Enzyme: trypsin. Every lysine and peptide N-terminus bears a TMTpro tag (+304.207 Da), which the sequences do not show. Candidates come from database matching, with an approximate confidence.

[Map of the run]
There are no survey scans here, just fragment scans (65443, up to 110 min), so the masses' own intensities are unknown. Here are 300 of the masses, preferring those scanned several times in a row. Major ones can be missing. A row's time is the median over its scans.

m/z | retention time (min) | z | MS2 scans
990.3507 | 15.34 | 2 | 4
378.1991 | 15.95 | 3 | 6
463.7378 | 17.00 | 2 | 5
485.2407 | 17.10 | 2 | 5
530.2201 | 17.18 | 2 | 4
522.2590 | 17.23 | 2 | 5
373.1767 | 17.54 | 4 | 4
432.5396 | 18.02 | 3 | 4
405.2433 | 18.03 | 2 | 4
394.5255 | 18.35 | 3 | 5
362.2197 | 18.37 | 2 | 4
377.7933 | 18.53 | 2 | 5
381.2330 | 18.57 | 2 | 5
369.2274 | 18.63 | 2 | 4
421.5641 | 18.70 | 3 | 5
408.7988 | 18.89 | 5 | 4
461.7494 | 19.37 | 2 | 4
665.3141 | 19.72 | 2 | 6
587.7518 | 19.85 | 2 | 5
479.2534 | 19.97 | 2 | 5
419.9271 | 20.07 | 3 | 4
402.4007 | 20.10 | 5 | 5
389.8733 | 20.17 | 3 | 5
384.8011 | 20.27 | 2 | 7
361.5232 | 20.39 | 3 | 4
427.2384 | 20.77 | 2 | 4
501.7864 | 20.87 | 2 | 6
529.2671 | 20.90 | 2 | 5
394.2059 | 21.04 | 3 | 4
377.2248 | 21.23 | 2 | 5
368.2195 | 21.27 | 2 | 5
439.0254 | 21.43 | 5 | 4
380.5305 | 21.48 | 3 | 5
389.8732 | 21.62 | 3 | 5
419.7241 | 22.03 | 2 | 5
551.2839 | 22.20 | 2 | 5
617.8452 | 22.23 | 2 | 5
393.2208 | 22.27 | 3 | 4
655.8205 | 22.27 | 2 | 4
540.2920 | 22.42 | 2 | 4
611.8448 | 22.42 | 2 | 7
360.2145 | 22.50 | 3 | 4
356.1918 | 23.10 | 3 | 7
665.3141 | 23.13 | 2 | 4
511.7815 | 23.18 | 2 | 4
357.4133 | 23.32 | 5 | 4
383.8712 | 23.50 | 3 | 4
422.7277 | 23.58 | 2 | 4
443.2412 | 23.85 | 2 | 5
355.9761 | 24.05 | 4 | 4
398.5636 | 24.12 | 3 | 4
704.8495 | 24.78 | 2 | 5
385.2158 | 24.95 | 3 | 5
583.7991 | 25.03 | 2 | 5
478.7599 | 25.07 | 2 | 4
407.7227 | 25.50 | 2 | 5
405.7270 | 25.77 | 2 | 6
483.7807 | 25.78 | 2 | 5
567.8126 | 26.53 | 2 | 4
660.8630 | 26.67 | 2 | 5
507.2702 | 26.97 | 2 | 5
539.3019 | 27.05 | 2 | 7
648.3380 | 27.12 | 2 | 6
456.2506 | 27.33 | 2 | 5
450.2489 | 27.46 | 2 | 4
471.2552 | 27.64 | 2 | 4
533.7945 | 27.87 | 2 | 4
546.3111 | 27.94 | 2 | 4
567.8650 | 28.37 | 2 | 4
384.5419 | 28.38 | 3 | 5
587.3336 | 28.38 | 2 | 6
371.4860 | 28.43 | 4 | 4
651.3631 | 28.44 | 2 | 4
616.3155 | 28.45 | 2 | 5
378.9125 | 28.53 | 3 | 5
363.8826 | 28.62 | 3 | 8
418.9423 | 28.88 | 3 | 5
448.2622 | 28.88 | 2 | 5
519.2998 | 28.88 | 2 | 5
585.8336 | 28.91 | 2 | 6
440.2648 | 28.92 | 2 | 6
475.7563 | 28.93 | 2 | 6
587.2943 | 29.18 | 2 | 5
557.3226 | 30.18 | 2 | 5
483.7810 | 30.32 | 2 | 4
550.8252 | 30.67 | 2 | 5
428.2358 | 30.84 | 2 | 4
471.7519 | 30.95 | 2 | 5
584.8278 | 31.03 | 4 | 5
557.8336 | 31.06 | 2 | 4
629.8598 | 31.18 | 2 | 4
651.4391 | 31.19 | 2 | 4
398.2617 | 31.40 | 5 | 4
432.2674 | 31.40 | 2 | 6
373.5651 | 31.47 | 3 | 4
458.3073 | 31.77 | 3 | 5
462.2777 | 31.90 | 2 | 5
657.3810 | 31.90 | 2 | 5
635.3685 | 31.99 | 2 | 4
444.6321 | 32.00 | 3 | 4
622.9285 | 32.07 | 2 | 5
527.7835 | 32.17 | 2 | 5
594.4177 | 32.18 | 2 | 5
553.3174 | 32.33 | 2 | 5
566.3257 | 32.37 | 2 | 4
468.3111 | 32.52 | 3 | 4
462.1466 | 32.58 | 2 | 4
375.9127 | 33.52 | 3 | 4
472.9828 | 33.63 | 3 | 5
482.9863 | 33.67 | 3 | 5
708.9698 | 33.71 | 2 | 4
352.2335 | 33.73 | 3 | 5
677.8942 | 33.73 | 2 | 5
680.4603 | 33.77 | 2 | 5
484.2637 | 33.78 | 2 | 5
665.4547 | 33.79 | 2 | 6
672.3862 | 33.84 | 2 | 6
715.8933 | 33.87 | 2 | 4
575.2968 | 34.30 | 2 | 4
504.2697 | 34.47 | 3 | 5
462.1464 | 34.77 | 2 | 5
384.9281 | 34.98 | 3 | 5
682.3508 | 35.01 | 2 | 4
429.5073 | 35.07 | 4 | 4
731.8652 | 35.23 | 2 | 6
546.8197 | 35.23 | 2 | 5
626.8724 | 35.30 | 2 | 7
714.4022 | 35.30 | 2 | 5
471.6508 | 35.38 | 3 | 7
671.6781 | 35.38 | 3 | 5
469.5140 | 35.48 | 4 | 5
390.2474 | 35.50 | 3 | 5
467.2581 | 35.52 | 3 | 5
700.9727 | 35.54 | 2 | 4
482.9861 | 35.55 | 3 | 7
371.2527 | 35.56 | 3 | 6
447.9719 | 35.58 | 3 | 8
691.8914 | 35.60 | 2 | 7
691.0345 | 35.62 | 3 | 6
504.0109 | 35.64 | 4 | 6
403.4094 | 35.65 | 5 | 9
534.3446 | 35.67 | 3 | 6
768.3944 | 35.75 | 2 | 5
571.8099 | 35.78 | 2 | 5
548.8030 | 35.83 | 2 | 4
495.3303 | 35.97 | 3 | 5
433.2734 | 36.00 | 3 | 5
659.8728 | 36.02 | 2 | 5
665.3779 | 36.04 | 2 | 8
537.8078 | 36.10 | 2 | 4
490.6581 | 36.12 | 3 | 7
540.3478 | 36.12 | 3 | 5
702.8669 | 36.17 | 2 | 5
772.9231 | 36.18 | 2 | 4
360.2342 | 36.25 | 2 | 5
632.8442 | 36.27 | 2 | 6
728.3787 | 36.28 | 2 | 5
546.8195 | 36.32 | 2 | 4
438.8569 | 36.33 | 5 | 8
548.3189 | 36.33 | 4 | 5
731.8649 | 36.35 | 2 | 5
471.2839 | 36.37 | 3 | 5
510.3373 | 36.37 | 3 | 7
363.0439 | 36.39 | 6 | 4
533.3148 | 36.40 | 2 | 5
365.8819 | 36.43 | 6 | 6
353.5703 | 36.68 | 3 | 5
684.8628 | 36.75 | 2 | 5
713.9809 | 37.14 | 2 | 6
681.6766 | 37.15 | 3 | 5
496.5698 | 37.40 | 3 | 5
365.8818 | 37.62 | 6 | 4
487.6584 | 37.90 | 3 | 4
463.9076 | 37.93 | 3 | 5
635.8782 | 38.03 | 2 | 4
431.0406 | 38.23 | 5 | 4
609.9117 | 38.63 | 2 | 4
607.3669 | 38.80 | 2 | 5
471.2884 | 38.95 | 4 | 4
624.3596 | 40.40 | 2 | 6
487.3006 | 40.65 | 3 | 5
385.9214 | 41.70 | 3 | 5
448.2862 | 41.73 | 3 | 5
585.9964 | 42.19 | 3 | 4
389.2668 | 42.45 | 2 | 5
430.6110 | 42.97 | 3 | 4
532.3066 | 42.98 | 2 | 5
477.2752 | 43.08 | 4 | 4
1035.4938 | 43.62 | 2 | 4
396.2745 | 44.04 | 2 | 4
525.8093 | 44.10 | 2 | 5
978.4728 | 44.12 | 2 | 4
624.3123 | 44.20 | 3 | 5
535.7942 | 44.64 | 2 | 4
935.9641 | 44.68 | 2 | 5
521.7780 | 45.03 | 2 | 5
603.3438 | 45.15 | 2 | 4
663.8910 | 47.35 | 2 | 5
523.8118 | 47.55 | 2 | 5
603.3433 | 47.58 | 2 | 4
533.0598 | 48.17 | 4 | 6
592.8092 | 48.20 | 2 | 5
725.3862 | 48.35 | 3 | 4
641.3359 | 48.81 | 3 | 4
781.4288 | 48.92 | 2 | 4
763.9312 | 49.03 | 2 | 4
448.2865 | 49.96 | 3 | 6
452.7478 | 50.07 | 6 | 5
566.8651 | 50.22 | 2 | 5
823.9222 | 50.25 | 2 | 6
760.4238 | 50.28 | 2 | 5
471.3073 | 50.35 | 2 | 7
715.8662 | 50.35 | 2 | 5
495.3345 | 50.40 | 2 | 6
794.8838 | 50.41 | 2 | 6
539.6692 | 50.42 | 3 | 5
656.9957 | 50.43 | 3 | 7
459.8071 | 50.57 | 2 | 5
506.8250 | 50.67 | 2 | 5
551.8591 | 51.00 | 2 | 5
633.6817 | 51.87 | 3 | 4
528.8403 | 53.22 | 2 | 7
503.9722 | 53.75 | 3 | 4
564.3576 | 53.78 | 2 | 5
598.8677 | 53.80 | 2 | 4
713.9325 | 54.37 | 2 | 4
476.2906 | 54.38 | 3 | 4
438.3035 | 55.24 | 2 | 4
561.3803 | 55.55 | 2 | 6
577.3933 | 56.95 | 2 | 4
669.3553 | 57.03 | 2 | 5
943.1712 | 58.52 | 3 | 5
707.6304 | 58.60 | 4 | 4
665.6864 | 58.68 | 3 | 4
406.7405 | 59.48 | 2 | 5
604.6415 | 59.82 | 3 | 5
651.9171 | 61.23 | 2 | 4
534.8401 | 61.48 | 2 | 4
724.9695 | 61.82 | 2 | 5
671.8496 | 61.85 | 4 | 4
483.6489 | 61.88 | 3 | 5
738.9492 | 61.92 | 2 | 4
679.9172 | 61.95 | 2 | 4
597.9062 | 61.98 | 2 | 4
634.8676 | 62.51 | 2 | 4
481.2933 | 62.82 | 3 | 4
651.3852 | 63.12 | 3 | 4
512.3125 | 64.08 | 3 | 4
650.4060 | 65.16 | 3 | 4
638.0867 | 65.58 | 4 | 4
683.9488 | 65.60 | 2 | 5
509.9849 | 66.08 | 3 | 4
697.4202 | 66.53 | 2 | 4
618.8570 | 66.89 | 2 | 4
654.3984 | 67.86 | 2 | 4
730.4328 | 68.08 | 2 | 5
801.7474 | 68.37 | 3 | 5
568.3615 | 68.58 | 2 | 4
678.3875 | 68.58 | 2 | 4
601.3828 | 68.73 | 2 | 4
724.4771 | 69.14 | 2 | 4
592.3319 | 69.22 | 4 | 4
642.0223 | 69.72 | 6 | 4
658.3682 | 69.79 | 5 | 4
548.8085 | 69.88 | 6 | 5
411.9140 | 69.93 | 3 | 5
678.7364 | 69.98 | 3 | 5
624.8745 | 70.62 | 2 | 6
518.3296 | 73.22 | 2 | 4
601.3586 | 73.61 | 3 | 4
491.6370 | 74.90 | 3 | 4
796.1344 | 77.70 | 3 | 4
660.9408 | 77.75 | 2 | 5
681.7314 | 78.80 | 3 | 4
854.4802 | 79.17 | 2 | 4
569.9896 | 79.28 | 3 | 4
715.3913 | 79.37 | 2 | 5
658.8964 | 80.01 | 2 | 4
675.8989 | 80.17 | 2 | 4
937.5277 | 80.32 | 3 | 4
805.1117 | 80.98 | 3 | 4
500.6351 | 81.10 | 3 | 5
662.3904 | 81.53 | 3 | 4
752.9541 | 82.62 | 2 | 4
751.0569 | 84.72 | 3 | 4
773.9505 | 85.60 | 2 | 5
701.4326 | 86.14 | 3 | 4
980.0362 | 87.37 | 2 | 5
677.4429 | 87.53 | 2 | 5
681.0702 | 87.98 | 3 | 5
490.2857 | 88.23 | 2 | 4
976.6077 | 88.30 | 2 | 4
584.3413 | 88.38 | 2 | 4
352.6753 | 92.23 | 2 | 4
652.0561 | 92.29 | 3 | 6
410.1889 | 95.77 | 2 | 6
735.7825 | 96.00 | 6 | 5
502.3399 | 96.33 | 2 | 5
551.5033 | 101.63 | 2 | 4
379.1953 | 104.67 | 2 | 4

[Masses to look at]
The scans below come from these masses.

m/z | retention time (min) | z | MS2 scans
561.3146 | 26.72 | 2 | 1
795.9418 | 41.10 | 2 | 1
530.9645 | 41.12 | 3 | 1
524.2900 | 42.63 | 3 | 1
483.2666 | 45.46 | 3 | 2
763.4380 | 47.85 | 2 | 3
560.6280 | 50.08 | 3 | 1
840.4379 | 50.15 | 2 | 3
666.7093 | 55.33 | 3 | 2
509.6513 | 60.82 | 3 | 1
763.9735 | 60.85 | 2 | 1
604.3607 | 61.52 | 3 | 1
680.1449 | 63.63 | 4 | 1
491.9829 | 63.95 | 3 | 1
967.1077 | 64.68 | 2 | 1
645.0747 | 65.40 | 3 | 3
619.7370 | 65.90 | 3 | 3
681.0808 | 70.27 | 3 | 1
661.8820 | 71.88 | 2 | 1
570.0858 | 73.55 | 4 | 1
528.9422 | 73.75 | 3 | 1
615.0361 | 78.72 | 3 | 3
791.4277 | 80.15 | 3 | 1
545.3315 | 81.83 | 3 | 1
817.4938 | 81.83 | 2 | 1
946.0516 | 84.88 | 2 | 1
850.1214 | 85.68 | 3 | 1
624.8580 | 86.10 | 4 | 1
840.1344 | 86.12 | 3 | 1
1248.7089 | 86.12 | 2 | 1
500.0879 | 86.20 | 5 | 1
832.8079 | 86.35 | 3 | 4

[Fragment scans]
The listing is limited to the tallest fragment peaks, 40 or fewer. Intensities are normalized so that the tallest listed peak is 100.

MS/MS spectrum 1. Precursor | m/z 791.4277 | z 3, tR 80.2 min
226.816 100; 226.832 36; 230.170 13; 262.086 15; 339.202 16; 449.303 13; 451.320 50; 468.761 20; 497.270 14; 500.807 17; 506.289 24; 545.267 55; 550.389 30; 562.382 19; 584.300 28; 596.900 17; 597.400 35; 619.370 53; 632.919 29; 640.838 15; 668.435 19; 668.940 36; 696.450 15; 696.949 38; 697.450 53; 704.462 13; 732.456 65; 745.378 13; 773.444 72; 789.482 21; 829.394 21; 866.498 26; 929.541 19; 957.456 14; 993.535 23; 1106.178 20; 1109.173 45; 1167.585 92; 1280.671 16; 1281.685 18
Peptide matches:
  SNLIGM[+15.9949]GVLPLQFHPGTDR (firm)
Fragment ions:
* 1167.59 = y10
* 732.46 = b4
* 545.27 = y5
* 619.37 = b3
* 584.30 = y10++
* 506.29 = b2
* 993.54 = b7
* 829.39 = y7
* 789.48 = b5
* 929.54 = b7-CH4SO
* 1281.69 = y11 isotope
* 339.20 = int PLQ
* 1280.67 = y11
* 262.09 = int GM[+15.9949]G
* 640.84 = y11++
* 957.46 = y8
* 704.46 = a4

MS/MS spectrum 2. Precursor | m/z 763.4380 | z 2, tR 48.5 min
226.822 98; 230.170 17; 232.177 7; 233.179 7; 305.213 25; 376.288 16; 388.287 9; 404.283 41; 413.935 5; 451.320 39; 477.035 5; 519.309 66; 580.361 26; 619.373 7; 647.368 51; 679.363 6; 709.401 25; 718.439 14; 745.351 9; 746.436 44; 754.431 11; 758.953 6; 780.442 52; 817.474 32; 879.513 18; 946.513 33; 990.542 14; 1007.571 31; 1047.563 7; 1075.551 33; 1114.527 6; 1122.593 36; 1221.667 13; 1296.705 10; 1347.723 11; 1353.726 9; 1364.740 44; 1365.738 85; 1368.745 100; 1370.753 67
Peptide matches:
  VDQVAEEK (firm)
Fragment ions:
* 519.31 = b2
* 780.44 = y4
* 647.37 = b3
* 746.44 = b4
* 404.28 = b1
* 451.32 = y1
* 1122.59 = y7
* 1075.55 = b7
* 946.51 = b6
* 817.47 = b5
* 1007.57 = y6
* 580.36 = y2
* 709.40 = y3
* 305.21 = whole tag
* 879.51 = y5
* 376.29 = a1
* 718.44 = a4
* 990.54 = y6-NH3
* 754.43 = parent-H2O++
* 619.37 = a3
* 1047.56 = a7

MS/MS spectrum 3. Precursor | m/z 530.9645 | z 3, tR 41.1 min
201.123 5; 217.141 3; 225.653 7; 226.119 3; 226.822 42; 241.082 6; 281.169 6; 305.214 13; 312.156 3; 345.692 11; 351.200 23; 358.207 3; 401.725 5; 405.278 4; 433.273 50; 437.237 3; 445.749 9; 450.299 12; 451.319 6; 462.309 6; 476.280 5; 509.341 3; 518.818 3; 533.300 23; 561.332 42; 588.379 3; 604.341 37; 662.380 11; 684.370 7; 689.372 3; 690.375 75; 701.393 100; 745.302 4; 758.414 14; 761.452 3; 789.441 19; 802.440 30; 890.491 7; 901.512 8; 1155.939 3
Peptide matches:
  QQEVTPAGTSIR (firm)
Fragment ions:
* 701.39 = y7
* 690.38 = b3
* 433.27 = b1
* 561.33 = b2
* 604.34 = y6
* 802.44 = y8
* 351.20 = y7++
* 533.30 = y5
* 789.44 = b4
* 305.21 = whole tag
* 662.38 = a3
* 901.51 = y9
* 684.37 = y7-NH3
* 890.49 = b5
* 401.73 = y8++
* 201.12 = int VT
* 476.28 = y4
* 405.28 = a1
* 226.12 = int PAG
* 358.21 = y3-NH3
* 761.45 = a4

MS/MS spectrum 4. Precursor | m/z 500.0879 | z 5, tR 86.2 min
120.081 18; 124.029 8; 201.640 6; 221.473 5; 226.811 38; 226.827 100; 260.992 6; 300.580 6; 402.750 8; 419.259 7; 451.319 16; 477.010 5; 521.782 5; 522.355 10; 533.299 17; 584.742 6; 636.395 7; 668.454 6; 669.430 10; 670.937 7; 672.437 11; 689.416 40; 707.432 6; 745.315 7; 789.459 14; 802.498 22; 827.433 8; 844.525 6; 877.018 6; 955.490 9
Peptide matches:
  GGNFFQPTILVDVPANAK (firm)
Fragment ions:
* 120.08 = immonium F
* 533.30 = b3
* 451.32 = y1
* 522.36 = y2
* 955.49 = b6
* 827.43 = b5
* 402.75 = y5++
* 419.26 = b2
* 636.40 = y3
* 707.43 = y4

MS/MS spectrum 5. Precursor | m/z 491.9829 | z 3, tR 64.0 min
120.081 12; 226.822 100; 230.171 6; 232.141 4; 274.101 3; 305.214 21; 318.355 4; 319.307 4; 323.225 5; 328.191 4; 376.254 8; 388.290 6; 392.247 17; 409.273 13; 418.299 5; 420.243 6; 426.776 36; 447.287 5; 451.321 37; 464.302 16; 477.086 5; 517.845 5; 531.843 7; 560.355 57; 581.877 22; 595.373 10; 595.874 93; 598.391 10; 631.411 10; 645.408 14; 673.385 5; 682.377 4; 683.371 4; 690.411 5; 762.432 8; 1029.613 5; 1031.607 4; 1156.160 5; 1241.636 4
Peptide matches: no confident match

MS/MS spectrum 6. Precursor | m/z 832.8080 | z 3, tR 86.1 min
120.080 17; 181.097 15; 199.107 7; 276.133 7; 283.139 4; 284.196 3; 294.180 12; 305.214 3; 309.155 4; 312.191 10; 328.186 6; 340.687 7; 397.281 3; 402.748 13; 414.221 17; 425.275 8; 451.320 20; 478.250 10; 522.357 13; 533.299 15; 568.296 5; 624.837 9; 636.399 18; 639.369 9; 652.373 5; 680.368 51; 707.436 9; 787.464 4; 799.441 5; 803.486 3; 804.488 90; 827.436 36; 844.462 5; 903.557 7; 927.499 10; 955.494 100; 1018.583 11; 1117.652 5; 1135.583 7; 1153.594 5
The same neutral mass as scan 4, at another charge and at about the same time. Shared peaks include scan 4's b3, b5, b6, y1, y2, y3, y4 and y5++.
Peptide matches:
  GGNFFQPTILVDVPANAK (firm)
Fragment ions:
* 955.49 = b6
* 804.49 = y5
* 680.37 = b4
* 827.44 = b5
* 451.32 = y1
* 636.40 = y3
* 120.08 = immonium F
* 533.30 = b3
* 181.10 = int PT-H2O
* 402.75 = y5++
* 522.36 = y2
* 294.18 = int PTI-H2O
* 1018.58 = y7
* 927.50 = a6
* 312.19 = int PTI
* 707.44 = y4
* 639.37 = int PTILVD
* 425.28 = int PTIL
* 1135.58 = b8-H2O
* 903.56 = y6
* 199.11 = int PT
* 276.13 = int FQ
* 328.19 = int LVD
* 1153.59 = b8
* 652.37 = a4
* 799.44 = a5
* 1117.65 = y8
* 787.46 = y5-NH3
* 283.14 = int PAN
* 305.21 = whole tag

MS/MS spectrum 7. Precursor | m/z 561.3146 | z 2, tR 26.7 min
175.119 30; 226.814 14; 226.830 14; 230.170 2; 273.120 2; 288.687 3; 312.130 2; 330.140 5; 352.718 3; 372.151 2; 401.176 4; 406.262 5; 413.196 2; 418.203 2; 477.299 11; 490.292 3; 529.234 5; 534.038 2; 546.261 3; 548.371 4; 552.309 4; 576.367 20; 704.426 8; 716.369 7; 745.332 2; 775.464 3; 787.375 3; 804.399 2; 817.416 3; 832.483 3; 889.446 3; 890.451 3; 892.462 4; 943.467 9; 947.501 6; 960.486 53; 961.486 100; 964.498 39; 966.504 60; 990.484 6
Peptide matches:
  TAVQAGDR (firm)
Fragment ions:
* 175.12 = y1
* 576.37 = b3
* 477.30 = b2
* 704.43 = b4
* 716.37 = y7
* 330.14 = y3-NH3
* 406.26 = b1
* 529.23 = y5-NH3
* 552.31 = parent-H2O++
* 548.37 = a3
* 401.18 = y4-NH3
* 775.46 = b5
* 832.48 = b6
* 546.26 = y5
* 273.12 = y2-NH3
* 418.20 = y4
* 372.15 = int QAGD

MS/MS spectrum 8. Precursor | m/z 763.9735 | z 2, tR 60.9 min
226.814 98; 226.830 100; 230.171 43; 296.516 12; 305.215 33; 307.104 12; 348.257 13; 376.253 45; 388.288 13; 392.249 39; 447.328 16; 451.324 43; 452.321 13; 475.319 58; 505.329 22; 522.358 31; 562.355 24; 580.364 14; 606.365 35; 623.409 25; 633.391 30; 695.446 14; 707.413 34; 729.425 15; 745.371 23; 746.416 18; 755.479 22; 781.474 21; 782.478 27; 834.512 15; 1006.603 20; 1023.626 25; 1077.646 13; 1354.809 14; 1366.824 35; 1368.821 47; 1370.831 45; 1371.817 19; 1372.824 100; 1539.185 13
Peptide matches:
  SLGALSATAK (firm)
Fragment ions:
* 451.32 = y1
* 392.25 = b1
* 305.22 = whole tag
* 522.36 = y2
* 633.39 = b4
* 623.41 = y3
* 562.36 = b3
* 505.33 = b2
* 781.47 = y5

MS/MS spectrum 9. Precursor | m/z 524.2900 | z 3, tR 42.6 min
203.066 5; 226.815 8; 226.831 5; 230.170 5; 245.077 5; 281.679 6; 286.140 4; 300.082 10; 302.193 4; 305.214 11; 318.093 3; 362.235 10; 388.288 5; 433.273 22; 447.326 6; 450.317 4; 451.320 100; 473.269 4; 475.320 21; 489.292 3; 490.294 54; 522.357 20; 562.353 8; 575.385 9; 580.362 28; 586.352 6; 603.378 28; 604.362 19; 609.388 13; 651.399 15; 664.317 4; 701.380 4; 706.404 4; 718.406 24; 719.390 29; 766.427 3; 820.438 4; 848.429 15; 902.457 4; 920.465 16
Peptide matches:
  QGLDSDAEK (firm)
Fragment ions:
* 451.32 = y1
* 490.29 = b2
* 580.36 = y2
* 603.38 = b3
* 718.41 = b4
* 433.27 = b1
* 920.47 = b6
* 651.40 = y3
* 305.21 = whole tag
* 300.08 = int DSD-H2O
* 575.39 = a3
* 562.35 = y2-H2O
* 281.68 = y2-H2O++
* 586.35 = b3-NH3
* 203.07 = int DS
* 473.27 = b2-NH3
* 701.38 = b4-NH3
* 286.14 = int GLD
* 902.46 = b6-H2O
* 766.43 = y4
* 318.09 = int DSD

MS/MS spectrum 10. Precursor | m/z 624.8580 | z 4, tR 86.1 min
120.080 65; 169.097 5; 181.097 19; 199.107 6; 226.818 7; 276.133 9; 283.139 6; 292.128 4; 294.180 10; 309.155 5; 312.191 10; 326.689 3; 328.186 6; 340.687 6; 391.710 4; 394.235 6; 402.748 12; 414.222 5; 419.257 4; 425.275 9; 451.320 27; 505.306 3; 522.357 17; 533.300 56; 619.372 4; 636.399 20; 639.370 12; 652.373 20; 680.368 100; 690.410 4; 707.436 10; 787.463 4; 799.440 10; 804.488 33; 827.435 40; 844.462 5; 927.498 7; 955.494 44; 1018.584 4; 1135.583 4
The same neutral mass as scan 4, in a different charge state and at about the same time. The peaks in common include scan 4's b3, b5, b6, y1, y2, y3, y4 and y5++.
Peptide matches:
  GGNFFQPTILVDVPANAK (firm)
Fragment ions:
* 680.37 = b4
* 120.08 = immonium F
* 533.30 = b3
* 955.49 = b6
* 827.44 = b5
* 804.49 = y5
* 451.32 = y1
* 636.40 = y3
* 652.37 = a4
* 181.10 = int PT-H2O
* 522.36 = y2
* 639.37 = int PTILVD
* 402.75 = y5++
* 707.44 = y4
* 312.19 = int PTI
* 799.44 = a5
* 294.18 = int PTI-H2O
* 276.13 = int FQ
* 425.28 = int PTIL
* 927.50 = a6
* 394.24 = y5-NH3++
* 283.14 = int PAN
* 199.11 = int PT
* 328.19 = int LVD
* 169.10 = int PA
* 619.37 = y3-NH3
* 1135.58 = b8-H2O
* 787.46 = y5-NH3
* 1018.58 = y7
* 690.41 = y4-NH3
* 419.26 = b2
* 505.31 = a3

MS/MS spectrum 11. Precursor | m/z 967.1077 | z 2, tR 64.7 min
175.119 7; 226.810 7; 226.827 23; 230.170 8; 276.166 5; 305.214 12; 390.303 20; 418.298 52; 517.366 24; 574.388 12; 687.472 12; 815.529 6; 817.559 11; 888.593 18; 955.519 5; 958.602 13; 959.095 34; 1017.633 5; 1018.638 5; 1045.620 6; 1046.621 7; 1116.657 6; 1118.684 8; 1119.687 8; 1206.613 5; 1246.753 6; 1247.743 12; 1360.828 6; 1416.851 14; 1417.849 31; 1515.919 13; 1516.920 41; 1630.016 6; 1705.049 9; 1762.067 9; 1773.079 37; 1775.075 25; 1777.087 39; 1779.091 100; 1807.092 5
Peptide matches:
  IVGLQTEAPLKR (firm)
Fragment ions:
* 418.30 = b1
* 517.37 = b2
* 390.30 = a1
* 888.59 = y5
* 1416.85 = y10
* 958.60 = parent-NH3++
* 1515.92 = y11
* 305.21 = whole tag
* 687.47 = b4
* 574.39 = b3
* 817.56 = y4
* 1119.69 = y7 isotope
* 1118.68 = y7
* 1046.62 = b7 isotope
* 175.12 = y1
* 1246.75 = y8
* 1045.62 = b7
* 815.53 = b5
* 1116.66 = b8
* 1018.64 = y6 isotope
* 1017.63 = y6

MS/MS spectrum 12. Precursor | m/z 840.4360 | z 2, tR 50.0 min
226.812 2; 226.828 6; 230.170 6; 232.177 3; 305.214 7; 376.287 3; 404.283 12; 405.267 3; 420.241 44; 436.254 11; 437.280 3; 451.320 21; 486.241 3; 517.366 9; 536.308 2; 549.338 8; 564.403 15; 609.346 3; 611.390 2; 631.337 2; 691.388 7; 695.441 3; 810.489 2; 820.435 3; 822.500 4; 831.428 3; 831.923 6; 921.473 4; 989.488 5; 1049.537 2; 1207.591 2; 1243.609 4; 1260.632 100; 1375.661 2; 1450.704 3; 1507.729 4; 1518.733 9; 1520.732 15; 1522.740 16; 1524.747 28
Peptide matches:
  DPNQTEFAQAVR (firm)
Fragment ions:
* 1260.63 = y11
* 420.24 = b1
* 691.39 = y6
* 305.21 = whole tag
* 831.92 = parent-NH3++
* 989.49 = b6
* 1243.61 = y11-NH3
* 921.47 = y8
* 831.43 = parent-H2O++
* 820.44 = y7
* 1049.54 = y9
* 631.34 = b3
* 1207.59 = b8

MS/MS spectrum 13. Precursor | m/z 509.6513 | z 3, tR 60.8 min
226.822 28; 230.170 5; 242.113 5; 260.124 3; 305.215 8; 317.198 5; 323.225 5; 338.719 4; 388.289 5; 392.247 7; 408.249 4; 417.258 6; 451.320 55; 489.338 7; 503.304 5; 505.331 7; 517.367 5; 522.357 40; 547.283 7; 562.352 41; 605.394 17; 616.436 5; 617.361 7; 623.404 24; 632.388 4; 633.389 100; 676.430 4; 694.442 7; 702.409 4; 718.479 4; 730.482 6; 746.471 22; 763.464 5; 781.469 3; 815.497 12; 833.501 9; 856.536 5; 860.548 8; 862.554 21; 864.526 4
Same neutral mass as scan 8, at another charge and at about the same time. Recurring here: that scan's b1, b2, b3, b4, y1, y2, y3 and y5.
Peptide matches:
  SLGALSATAK (firm)
Fragment ions:
* 633.39 = b4
* 451.32 = y1
* 562.35 = b3
* 522.36 = y2
* 623.40 = y3
* 746.47 = b5
* 605.39 = y3-H2O
* 815.50 = b6-H2O
* 833.50 = b6
* 305.22 = whole tag
* 505.33 = b2
* 392.25 = b1
* 694.44 = y4
* 242.11 = int SAT-H2O
* 763.46 = y5-H2O
* 718.48 = a5
* 676.43 = y4-H2O
* 338.72 = y4-H2O++
* 260.12 = int SAT
* 781.47 = y5

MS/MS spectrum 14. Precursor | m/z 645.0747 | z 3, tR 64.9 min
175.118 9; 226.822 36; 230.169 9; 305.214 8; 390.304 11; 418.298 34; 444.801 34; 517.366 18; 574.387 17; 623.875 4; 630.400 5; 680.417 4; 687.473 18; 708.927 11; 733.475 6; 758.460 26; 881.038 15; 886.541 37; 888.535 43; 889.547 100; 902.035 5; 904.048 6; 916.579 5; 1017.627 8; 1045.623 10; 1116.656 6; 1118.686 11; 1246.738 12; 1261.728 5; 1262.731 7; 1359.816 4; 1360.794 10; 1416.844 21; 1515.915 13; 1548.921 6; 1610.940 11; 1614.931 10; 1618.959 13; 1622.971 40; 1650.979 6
The same neutral mass as scan 11, at another charge and at about the same time. Recurring here: that scan's b7, b8, y1, y6, y7, y8, y10 and y11.
Peptide matches:
  IVGLQTEAPLKR (firm)
Fragment ions:
* 418.30 = b1
* 444.80 = y5++
* 758.46 = y11++
* 1416.84 = y10
* 517.37 = b2
* 687.47 = b4
* 574.39 = b3
* 1515.92 = y11
* 1246.74 = y8
* 390.30 = a1
* 708.93 = y10++
* 1118.69 = y7
* 1045.62 = b7
* 175.12 = y1
* 1017.63 = y6
* 305.21 = whole tag
* 1116.66 = b8
* 916.58 = b6
* 623.88 = y8++
* 1359.82 = y9
* 680.42 = y9++

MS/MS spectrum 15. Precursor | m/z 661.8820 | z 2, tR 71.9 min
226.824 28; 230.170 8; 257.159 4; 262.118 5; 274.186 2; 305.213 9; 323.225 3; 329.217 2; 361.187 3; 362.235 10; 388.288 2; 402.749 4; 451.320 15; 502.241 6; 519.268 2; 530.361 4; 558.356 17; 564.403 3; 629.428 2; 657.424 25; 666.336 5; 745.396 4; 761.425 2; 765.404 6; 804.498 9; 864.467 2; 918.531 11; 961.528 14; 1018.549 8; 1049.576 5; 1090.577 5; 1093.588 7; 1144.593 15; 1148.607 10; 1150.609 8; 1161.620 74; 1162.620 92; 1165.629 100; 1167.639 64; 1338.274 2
Peptide matches:
  GPVVFNMVR (firm)
Fragment ions:
* 657.42 = b4
* 558.36 = b3
* 961.53 = y8
* 918.53 = b6
* 362.24 = b1
* 305.21 = whole tag
* 804.50 = b5
* 765.40 = y6
* 502.24 = y4-NH3
* 1049.58 = b7
* 666.34 = y5
* 530.36 = a3
* 257.16 = y2-NH3
* 361.19 = int VFN
* 629.43 = a4
* 519.27 = y4
* 864.47 = y7
* 274.19 = y2

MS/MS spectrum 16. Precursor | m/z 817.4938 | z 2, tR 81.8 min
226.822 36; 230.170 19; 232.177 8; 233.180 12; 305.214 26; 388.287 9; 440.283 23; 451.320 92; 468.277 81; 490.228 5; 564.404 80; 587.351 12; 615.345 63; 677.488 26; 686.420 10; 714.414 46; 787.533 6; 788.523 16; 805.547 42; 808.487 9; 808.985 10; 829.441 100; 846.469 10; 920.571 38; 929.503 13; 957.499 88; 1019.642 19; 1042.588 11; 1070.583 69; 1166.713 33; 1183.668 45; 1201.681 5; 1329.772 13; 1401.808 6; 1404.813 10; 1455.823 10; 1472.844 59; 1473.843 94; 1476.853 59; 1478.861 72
Peptide matches:
  YFVDQIIK (firm)
Fragment ions:
* 829.44 = b4
* 451.32 = y1
* 957.50 = b5
* 468.28 = b1
* 564.40 = y2
* 1070.58 = b6
* 615.35 = b2
* 714.41 = b3
* 1183.67 = b7
* 805.55 = y4
* 920.57 = y5
* 1166.71 = y7
* 305.21 = whole tag
* 677.49 = y3
* 440.28 = a1
* 1019.64 = y6
* 788.52 = y4-NH3
* 929.50 = a5
* 587.35 = a2
* 1042.59 = a6
* 808.99 = parent-NH3++
* 686.42 = a3
* 808.49 = parent-H2O++
* 787.53 = y4-H2O
* 490.23 = int FVDQ

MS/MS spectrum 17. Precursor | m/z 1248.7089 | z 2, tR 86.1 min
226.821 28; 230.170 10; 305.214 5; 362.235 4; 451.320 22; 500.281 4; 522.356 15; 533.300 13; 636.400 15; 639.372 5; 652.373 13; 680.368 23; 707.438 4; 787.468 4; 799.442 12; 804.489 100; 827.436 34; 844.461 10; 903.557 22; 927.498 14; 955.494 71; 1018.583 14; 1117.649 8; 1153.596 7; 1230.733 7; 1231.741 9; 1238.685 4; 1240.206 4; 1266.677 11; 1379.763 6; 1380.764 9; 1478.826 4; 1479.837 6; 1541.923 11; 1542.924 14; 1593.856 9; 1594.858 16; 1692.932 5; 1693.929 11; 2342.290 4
Same neutral mass as scan 4, in a different charge state and at about the same time. Shared peaks include scan 4's b3, b5, b6, y1, y2, y3 and y4.
Peptide matches:
  GGNFFQPTILVDVPANAK (firm)
Fragment ions:
* 804.49 = y5
* 955.49 = b6
* 827.44 = b5
* 680.37 = b4
* 903.56 = y6
* 451.32 = y1
* 1594.86 = b12 isotope
* 522.36 = y2
* 636.40 = y3
* 927.50 = a6
* 1018.58 = y7
* 1542.92 = y12 isotope
* 533.30 = b3
* 652.37 = a4
* 799.44 = a5
* 1266.68 = b9
* 1541.92 = y12
* 1693.93 = b13 isotope
* 1593.86 = b12
* 1380.76 = b10 isotope
* 1231.74 = y9 isotope
* 1117.65 = y8
* 1153.60 = b8
* 1230.73 = y9
* 1379.76 = b10
* 1479.84 = b11 isotope
* 305.21 = whole tag
* 1692.93 = b13
* 639.37 = int PTILVD
* 787.47 = y5-NH3
* 1238.69 = a9
* 362.24 = b1
* 1478.83 = b11
* 707.44 = y4

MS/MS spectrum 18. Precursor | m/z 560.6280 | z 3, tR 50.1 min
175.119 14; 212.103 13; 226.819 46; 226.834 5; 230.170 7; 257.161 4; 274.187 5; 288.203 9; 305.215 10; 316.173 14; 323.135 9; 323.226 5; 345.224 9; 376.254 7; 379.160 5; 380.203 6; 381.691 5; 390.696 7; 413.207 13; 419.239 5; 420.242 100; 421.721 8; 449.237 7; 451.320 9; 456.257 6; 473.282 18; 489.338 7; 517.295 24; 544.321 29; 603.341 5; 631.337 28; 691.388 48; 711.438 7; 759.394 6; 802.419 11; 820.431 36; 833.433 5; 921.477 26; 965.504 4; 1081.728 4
The same neutral mass as scan 12, at another charge and at about the same time. Recurring here: scan 12's b1, b3, y6, y7 and y8.
Peptide matches:
  DPNQTEFAQAVR (firm)
Fragment ions:
* 420.24 = b1
* 691.39 = y6
* 820.43 = y7
* 544.32 = y5
* 631.34 = b3
* 921.48 = y8
* 517.30 = b2
* 473.28 = y4
* 175.12 = y1
* 212.10 = int PN
* 802.42 = y7-H2O
* 305.22 = whole tag
* 345.22 = y3
* 759.39 = b4
* 456.26 = y4-NH3
* 274.19 = y2
* 603.34 = a3
* 257.16 = y2-NH3

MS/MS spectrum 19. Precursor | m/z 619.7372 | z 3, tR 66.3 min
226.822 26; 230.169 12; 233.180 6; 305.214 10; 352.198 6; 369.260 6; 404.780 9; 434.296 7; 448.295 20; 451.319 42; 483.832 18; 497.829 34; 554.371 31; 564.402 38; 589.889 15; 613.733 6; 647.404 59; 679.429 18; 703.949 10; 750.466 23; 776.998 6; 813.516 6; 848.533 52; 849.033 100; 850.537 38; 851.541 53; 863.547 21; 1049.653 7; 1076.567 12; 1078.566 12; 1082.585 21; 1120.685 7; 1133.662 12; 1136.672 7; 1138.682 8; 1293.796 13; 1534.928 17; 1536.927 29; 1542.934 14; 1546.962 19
Peptide matches:
  KASVLADIK (firm)
Fragment ions:
* 647.40 = b7++
* 451.32 = y1
* 564.40 = y2
* 497.83 = b4++
* 554.37 = b5++
* 750.47 = y4
* 863.55 = y5
* 448.30 = b3++
* 679.43 = y3
* 589.89 = b6++
* 1293.80 = b7
* 305.21 = whole tag
* 703.95 = b8++
* 404.78 = b2++
* 1120.69 = y8
* 1049.65 = y7
* 434.30 = y1-NH3
* 369.26 = b1++
* 613.73 = parent-H2O+++

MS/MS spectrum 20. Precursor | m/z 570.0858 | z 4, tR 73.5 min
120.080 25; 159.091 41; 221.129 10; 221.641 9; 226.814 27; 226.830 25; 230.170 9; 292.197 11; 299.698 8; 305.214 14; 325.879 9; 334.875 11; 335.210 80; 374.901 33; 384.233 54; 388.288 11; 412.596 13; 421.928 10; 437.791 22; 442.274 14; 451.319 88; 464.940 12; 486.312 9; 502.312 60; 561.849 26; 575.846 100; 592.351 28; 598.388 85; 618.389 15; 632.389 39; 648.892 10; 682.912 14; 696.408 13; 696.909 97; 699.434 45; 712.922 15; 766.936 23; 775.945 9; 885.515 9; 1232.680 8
Peptide matches:
  HKEFIEWTFK (firm)
Fragment ions:
* 575.85 = b4++
* 696.91 = b6++
* 451.32 = y1
* 598.39 = y2
* 335.21 = b3+++
* 502.31 = b3++
* 384.23 = b4+++
* 699.43 = y3
* 159.09 = immonium W
* 632.39 = b5++
* 120.08 = immonium F
* 437.79 = b2++
* 305.21 = whole tag
* 442.27 = b1
* 464.94 = b6+++
* 292.20 = b2+++
* 421.93 = b5+++
* 221.64 = b1++
* 885.52 = y4
* 299.70 = y2++

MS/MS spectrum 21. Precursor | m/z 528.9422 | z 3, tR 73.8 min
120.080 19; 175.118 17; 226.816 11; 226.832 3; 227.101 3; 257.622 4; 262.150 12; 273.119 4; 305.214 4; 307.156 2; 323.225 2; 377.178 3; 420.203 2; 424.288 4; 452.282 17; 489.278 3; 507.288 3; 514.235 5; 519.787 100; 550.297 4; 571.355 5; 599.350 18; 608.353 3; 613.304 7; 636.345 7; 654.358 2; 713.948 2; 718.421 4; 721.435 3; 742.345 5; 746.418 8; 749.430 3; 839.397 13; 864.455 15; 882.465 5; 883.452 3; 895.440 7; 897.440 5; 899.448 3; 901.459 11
Peptide matches:
  FFFPEVHDSR (firm)
Fragment ions:
* 120.08 = immonium F
* 599.35 = b2
* 175.12 = y1
* 452.28 = b1
* 839.40 = y7
* 262.15 = y2
* 746.42 = b3
* 613.30 = y5
* 514.24 = y4
* 742.35 = y6
* 571.36 = a2
* 424.29 = a1
* 305.21 = whole tag
* 257.62 = y4++
* 718.42 = a3
* 227.10 = int PE
* 377.18 = y3
* 420.20 = y7++
* 307.16 = y5++

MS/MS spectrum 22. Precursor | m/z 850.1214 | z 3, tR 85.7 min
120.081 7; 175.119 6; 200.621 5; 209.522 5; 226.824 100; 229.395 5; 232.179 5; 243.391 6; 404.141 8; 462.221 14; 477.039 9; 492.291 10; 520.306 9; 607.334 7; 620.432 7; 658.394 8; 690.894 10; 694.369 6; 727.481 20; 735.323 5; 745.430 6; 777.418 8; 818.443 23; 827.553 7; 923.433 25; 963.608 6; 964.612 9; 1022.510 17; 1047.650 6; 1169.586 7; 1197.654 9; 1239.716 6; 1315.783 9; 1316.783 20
Peptide matches:
  SQSSNDVFPTAM[+15.9949]HVAALLALR (good)
Fragment ions:
* 923.43 = b6
* 727.48 = y7
* 1022.51 = b7
* 1315.78 = y13-CH4SO
* 520.31 = b2
* 404.14 = int SSND
* 1169.59 = b8
* 120.08 = immonium F
* 607.33 = b3
* 694.37 = b4
* 963.61 = y9
* 175.12 = y1

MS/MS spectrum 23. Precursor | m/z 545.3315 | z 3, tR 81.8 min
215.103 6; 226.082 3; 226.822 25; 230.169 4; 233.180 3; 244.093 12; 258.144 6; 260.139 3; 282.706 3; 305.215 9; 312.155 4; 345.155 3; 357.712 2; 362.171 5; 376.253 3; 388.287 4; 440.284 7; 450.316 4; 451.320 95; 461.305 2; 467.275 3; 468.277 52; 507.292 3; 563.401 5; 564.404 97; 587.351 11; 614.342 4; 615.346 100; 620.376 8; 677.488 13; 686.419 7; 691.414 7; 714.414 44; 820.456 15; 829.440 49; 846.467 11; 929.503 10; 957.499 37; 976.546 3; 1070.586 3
The same neutral mass as scan 16, at another charge and at about the same time. The peaks in common include that scan's b2, b3, b4, b5, b6, y1, y2 and y3.
Peptide matches:
  YFVDQIIK (firm)
Fragment ions:
* 615.35 = b2
* 564.40 = y2
* 451.32 = y1
* 468.28 = b1
* 829.44 = b4
* 714.41 = b3
* 957.50 = b5
* 677.49 = y3
* 244.09 = int DQ
* 587.35 = a2
* 929.50 = a5
* 305.22 = whole tag
* 440.28 = a1
* 686.42 = a3
* 215.10 = int VD
* 362.17 = int FVD
* 282.71 = y2++
* 1070.59 = b6

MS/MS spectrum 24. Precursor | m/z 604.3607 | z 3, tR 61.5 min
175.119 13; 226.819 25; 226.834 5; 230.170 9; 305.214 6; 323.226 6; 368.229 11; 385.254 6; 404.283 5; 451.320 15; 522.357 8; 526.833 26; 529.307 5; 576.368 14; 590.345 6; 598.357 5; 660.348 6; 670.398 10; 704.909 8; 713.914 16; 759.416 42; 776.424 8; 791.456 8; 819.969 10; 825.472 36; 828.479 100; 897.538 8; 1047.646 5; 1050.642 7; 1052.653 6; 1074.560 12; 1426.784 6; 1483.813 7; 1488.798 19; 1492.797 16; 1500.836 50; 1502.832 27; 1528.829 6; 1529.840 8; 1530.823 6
Peptide matches:
  KSLDVMGSPIR (firm)
Fragment ions:
* 759.42 = y7
* 526.83 = b4++
* 713.91 = b8++
* 576.37 = b5++
* 175.12 = y1
* 1074.56 = y10
* 368.23 = y3-NH3
* 670.40 = b7++
* 704.91 = b8-H2O++
* 660.35 = y6
* 305.21 = whole tag
* 1052.65 = b4
* 385.25 = y3
* 529.31 = y5
* 598.36 = parent-H2O+++

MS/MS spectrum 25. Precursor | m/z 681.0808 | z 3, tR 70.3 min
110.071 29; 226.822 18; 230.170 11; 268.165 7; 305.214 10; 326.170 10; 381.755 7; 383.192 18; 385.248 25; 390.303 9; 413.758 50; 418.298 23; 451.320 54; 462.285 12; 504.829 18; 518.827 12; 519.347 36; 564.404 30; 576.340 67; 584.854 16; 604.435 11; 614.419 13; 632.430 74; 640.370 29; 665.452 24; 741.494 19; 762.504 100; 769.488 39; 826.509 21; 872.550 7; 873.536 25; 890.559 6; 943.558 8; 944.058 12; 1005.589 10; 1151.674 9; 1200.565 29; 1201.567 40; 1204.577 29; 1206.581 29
Peptide matches:
  ITLHGPLDQPTLK (firm)
Fragment ions:
* 762.50 = y4
* 632.43 = b3
* 576.34 = b8++
* 451.32 = y1
* 413.76 = b5++
* 769.49 = b4
* 519.35 = b2
* 564.40 = y2
* 110.07 = immonium H
* 640.37 = b9++
* 873.54 = y5-NH3
* 385.25 = b4++
* 665.45 = y3
* 418.30 = b1
* 826.51 = b5
* 741.49 = a4
* 383.19 = int GPLD
* 614.42 = b3-H2O
* 518.83 = b7++
* 462.29 = b6++
* 604.44 = a3
* 326.17 = int PLD
* 1005.59 = y6
* 305.21 = whole tag
* 1151.67 = b8
* 390.30 = a1
* 872.55 = y5-H2O
* 268.17 = int GPL
* 381.76 = y4++
* 890.56 = y5

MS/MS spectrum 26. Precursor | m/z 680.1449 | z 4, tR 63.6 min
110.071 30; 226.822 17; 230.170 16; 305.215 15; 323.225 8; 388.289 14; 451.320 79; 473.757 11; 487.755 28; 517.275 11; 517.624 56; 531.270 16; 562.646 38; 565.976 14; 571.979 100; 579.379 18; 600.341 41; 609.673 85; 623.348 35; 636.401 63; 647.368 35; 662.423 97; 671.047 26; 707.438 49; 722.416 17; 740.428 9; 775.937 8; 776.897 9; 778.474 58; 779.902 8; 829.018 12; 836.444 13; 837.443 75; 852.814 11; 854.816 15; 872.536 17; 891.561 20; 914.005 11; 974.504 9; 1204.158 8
Peptide matches:
  GFNVDHSGKYLIAAGQK (firm)
Fragment ions:
* 571.98 = b10+++
* 609.67 = b11+++
* 451.32 = y1
* 837.44 = b5
* 636.40 = y3
* 778.47 = y5
* 517.62 = b9+++
* 707.44 = y4
* 647.37 = b12+++
* 623.35 = b3
* 110.07 = immonium H
* 487.76 = b6++
* 671.05 = b13+++
* 891.56 = y6
* 579.38 = y2
* 872.54 = y11++
* 722.42 = b4
* 531.27 = b7++
* 305.22 = whole tag
* 829.02 = y10++
* 914.01 = b11++
* 740.43 = int SGKY
* 974.50 = b6
* 775.94 = b9++

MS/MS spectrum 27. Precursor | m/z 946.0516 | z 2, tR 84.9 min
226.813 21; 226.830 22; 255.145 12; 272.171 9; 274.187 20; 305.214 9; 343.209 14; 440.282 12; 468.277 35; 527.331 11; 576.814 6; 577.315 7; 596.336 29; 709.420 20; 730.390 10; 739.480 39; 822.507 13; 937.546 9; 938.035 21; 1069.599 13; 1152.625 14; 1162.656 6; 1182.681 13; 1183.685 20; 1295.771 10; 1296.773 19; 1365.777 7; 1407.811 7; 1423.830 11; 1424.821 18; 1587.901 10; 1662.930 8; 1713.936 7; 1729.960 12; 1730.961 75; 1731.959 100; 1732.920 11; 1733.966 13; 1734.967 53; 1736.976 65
Peptide matches:
  YQLLNTDLVAIAPR (firm)
Fragment ions:
* 739.48 = y7
* 468.28 = b1
* 596.34 = b2
* 709.42 = b3
* 1424.82 = y13 isotope
* 343.21 = y3
* 1152.63 = b7
* 1069.60 = y10
* 822.51 = b4
* 1182.68 = y11
* 440.28 = a1
* 255.15 = y2-NH3
* 527.33 = y5
* 1423.83 = y13
* 1295.77 = y12
* 937.55 = parent-NH3++
* 272.17 = y2
* 305.21 = whole tag

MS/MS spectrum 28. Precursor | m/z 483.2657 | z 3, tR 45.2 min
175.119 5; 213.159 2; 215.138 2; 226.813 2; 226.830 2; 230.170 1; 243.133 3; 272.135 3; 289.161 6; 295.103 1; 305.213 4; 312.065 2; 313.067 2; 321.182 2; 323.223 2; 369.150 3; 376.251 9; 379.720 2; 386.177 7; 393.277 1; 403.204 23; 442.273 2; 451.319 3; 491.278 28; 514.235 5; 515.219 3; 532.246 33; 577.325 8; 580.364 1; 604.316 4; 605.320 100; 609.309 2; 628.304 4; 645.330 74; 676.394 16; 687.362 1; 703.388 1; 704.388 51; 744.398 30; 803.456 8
Peptide matches:
  ADNVVLENGGR (firm)
Fragment ions:
* 605.32 = b3
* 645.33 = y6
* 704.39 = b4
* 532.25 = y5
* 744.40 = y7
* 491.28 = b2
* 403.20 = y4
* 676.39 = a4
* 376.25 = b1
* 577.33 = a3
* 803.46 = b5
* 386.18 = y4-NH3
* 289.16 = y3
* 514.24 = y5-H2O
* 175.12 = y1
* 305.21 = whole tag
* 628.30 = y6-NH3
* 515.22 = y5-NH3
* 243.13 = int LE
* 272.14 = y3-NH3
* 215.14 = int LE-CO
* 213.16 = int VL
* 687.36 = b4-NH3

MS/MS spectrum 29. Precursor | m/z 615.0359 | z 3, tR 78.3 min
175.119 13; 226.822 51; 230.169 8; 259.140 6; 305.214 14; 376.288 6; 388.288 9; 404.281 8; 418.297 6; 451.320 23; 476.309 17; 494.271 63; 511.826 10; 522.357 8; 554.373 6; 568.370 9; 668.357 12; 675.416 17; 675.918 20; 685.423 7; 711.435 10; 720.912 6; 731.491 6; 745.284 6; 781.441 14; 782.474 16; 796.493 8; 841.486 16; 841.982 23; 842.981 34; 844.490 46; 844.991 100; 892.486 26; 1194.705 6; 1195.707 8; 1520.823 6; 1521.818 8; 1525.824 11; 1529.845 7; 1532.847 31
Peptide matches:
  VKDAIVDAFTR (firm)
Fragment ions:
* 494.27 = y4
* 892.49 = y8
* 675.92 = b7++ isotope
* 476.31 = b3++
* 675.42 = b7++
* 305.21 = whole tag
* 175.12 = y1
* 511.83 = b4++
* 568.37 = b5++
* 404.28 = b1
* 259.14 = y2-NH3
* 376.29 = a1

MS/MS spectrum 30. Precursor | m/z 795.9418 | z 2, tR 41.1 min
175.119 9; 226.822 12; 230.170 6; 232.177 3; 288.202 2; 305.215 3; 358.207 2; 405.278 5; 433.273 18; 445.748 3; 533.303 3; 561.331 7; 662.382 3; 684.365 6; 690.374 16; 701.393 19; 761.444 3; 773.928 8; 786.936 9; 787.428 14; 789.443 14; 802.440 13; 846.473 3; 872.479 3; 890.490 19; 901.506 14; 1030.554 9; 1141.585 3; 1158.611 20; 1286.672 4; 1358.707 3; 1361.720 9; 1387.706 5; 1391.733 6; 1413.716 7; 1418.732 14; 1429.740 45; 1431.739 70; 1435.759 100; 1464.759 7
Same neutral mass as scan 3, at another charge and at about the same time. Shared peaks include that scan's b2, b3, b4, b5, y5, y7, y8 and y9.
Peptide matches:
  QQEVTPAGTSIR (firm)
Fragment ions:
* 1158.61 = y11
* 890.49 = b5
* 701.39 = y7
* 433.27 = b1
* 690.37 = b3
* 901.51 = y9
* 787.43 = parent-NH3++
* 789.44 = b4
* 802.44 = y8
* 1030.55 = y10
* 786.94 = parent-H2O++
* 175.12 = y1
* 561.33 = b2
* 684.37 = y7-NH3
* 405.28 = a1
* 662.38 = a3
* 1141.59 = y11-NH3
* 533.30 = y5
* 761.44 = a4
* 305.22 = whole tag
* 872.48 = b5-H2O
* 288.20 = y2
* 358.21 = y3-NH3

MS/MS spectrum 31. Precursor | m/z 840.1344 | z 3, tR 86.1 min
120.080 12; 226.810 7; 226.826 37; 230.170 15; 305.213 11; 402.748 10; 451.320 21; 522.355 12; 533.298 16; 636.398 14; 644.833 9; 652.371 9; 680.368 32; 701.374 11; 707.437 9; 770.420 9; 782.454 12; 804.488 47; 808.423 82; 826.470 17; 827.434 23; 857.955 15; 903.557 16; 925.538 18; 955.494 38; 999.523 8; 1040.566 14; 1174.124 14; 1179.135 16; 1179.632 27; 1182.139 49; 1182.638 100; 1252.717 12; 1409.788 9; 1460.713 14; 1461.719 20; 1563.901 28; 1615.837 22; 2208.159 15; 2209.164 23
Compared with scan 17, the neutral mass is about 21.98 Da heavier. Shared peaks include that scan's b5, b6, y1, y2, y3, y4, y5 and y6. Moved by the same mass: that scan's b12 to 1615.84, y7 to 1040.57, y9 to 1252.72, y12 to 1563.90.
Peptide matches:
  GGNFFQPTILVDVPANAK with a sodium ion in place of a proton (+21.982 Da); the site is not settled (good)
Fragment ions:
* 804.49 = y5
* 955.49 = b6
* 680.37 = b4
* 1563.90 = y12
* 827.43 = b5
* 1615.84 = b12
* 451.32 = y1
* 533.30 = b3
* 903.56 = y6
* 636.40 = y3
* 1040.57 = y7
* 120.08 = immonium F
* 522.36 = y2
* 1252.72 = y9
* 782.45 = y12++
* 305.21 = whole tag
* 402.75 = y5++
* 707.44 = y4
* 652.37 = a4

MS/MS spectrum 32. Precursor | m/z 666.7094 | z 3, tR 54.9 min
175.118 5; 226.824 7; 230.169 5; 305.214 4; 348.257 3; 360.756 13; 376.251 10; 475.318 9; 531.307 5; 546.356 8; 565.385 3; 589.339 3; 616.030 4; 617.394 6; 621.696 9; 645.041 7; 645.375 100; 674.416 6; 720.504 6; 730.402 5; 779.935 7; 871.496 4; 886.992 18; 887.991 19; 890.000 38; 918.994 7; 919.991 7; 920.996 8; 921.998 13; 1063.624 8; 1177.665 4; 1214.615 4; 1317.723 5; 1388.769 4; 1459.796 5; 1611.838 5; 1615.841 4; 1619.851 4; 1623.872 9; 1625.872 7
Peptide matches:
  AVAAGM[+15.9949]NPMDLKR (firm)
Fragment ions:
* 645.38 = parent-CH4SO+++
* 360.76 = y3++
* 376.25 = b1
* 475.32 = b2
* 1063.62 = y6
* 546.36 = b3
* 674.42 = b5
* 617.39 = b4
* 720.50 = y3
* 1317.72 = y9-CH4SO
* 1459.80 = y11-CH4SO
* 175.12 = y1
* 871.50 = b7-CH4SO
* 1214.62 = b10-CH4SO
* 1177.67 = y7
* 1388.77 = y10-CH4SO
* 305.21 = whole tag
* 348.26 = a1
* 589.34 = y7++

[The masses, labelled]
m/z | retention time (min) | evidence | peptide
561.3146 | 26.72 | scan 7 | TAVQAGDR
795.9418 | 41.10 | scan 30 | QQEVTPAGTSIR
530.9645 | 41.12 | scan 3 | QQEVTPAGTSIR
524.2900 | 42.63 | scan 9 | QGLDSDAEK
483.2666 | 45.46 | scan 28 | ADNVVLENGGR
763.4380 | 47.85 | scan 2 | VDQVAEEK
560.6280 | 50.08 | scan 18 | DPNQTEFAQAVR
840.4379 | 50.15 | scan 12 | DPNQTEFAQAVR
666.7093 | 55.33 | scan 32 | AVAAGM[+15.9949]NPMDLKR
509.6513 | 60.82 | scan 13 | SLGALSATAK
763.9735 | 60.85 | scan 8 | SLGALSATAK
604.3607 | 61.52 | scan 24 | KSLDVMGSPIR
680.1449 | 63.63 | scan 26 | GFNVDHSGKYLIAAGQK
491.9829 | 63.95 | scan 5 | unassigned
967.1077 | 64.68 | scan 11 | IVGLQTEAPLKR
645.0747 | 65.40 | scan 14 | IVGLQTEAPLKR
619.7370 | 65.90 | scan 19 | KASVLADIK
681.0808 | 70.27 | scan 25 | ITLHGPLDQPTLK
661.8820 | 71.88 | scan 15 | GPVVFNMVR
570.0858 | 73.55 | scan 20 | HKEFIEWTFK
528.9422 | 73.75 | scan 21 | FFFPEVHDSR
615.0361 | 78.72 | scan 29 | VKDAIVDAFTR
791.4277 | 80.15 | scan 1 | SNLIGM[+15.9949]GVLPLQFHPGTDR
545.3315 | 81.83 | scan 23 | YFVDQIIK
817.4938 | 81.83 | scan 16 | YFVDQIIK
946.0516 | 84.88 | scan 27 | YQLLNTDLVAIAPR
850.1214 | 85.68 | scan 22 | SQSSNDVFPTAM[+15.9949]HVAALLALR
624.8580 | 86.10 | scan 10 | GGNFFQPTILVDVPANAK
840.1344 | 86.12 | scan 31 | GGNFFQPTILVDVPANAK, carrying a sodium ion in place of a proton (+21.982 Da) at an undetermined site
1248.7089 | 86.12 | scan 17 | GGNFFQPTILVDVPANAK
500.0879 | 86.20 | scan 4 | GGNFFQPTILVDVPANAK
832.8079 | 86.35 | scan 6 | GGNFFQPTILVDVPANAK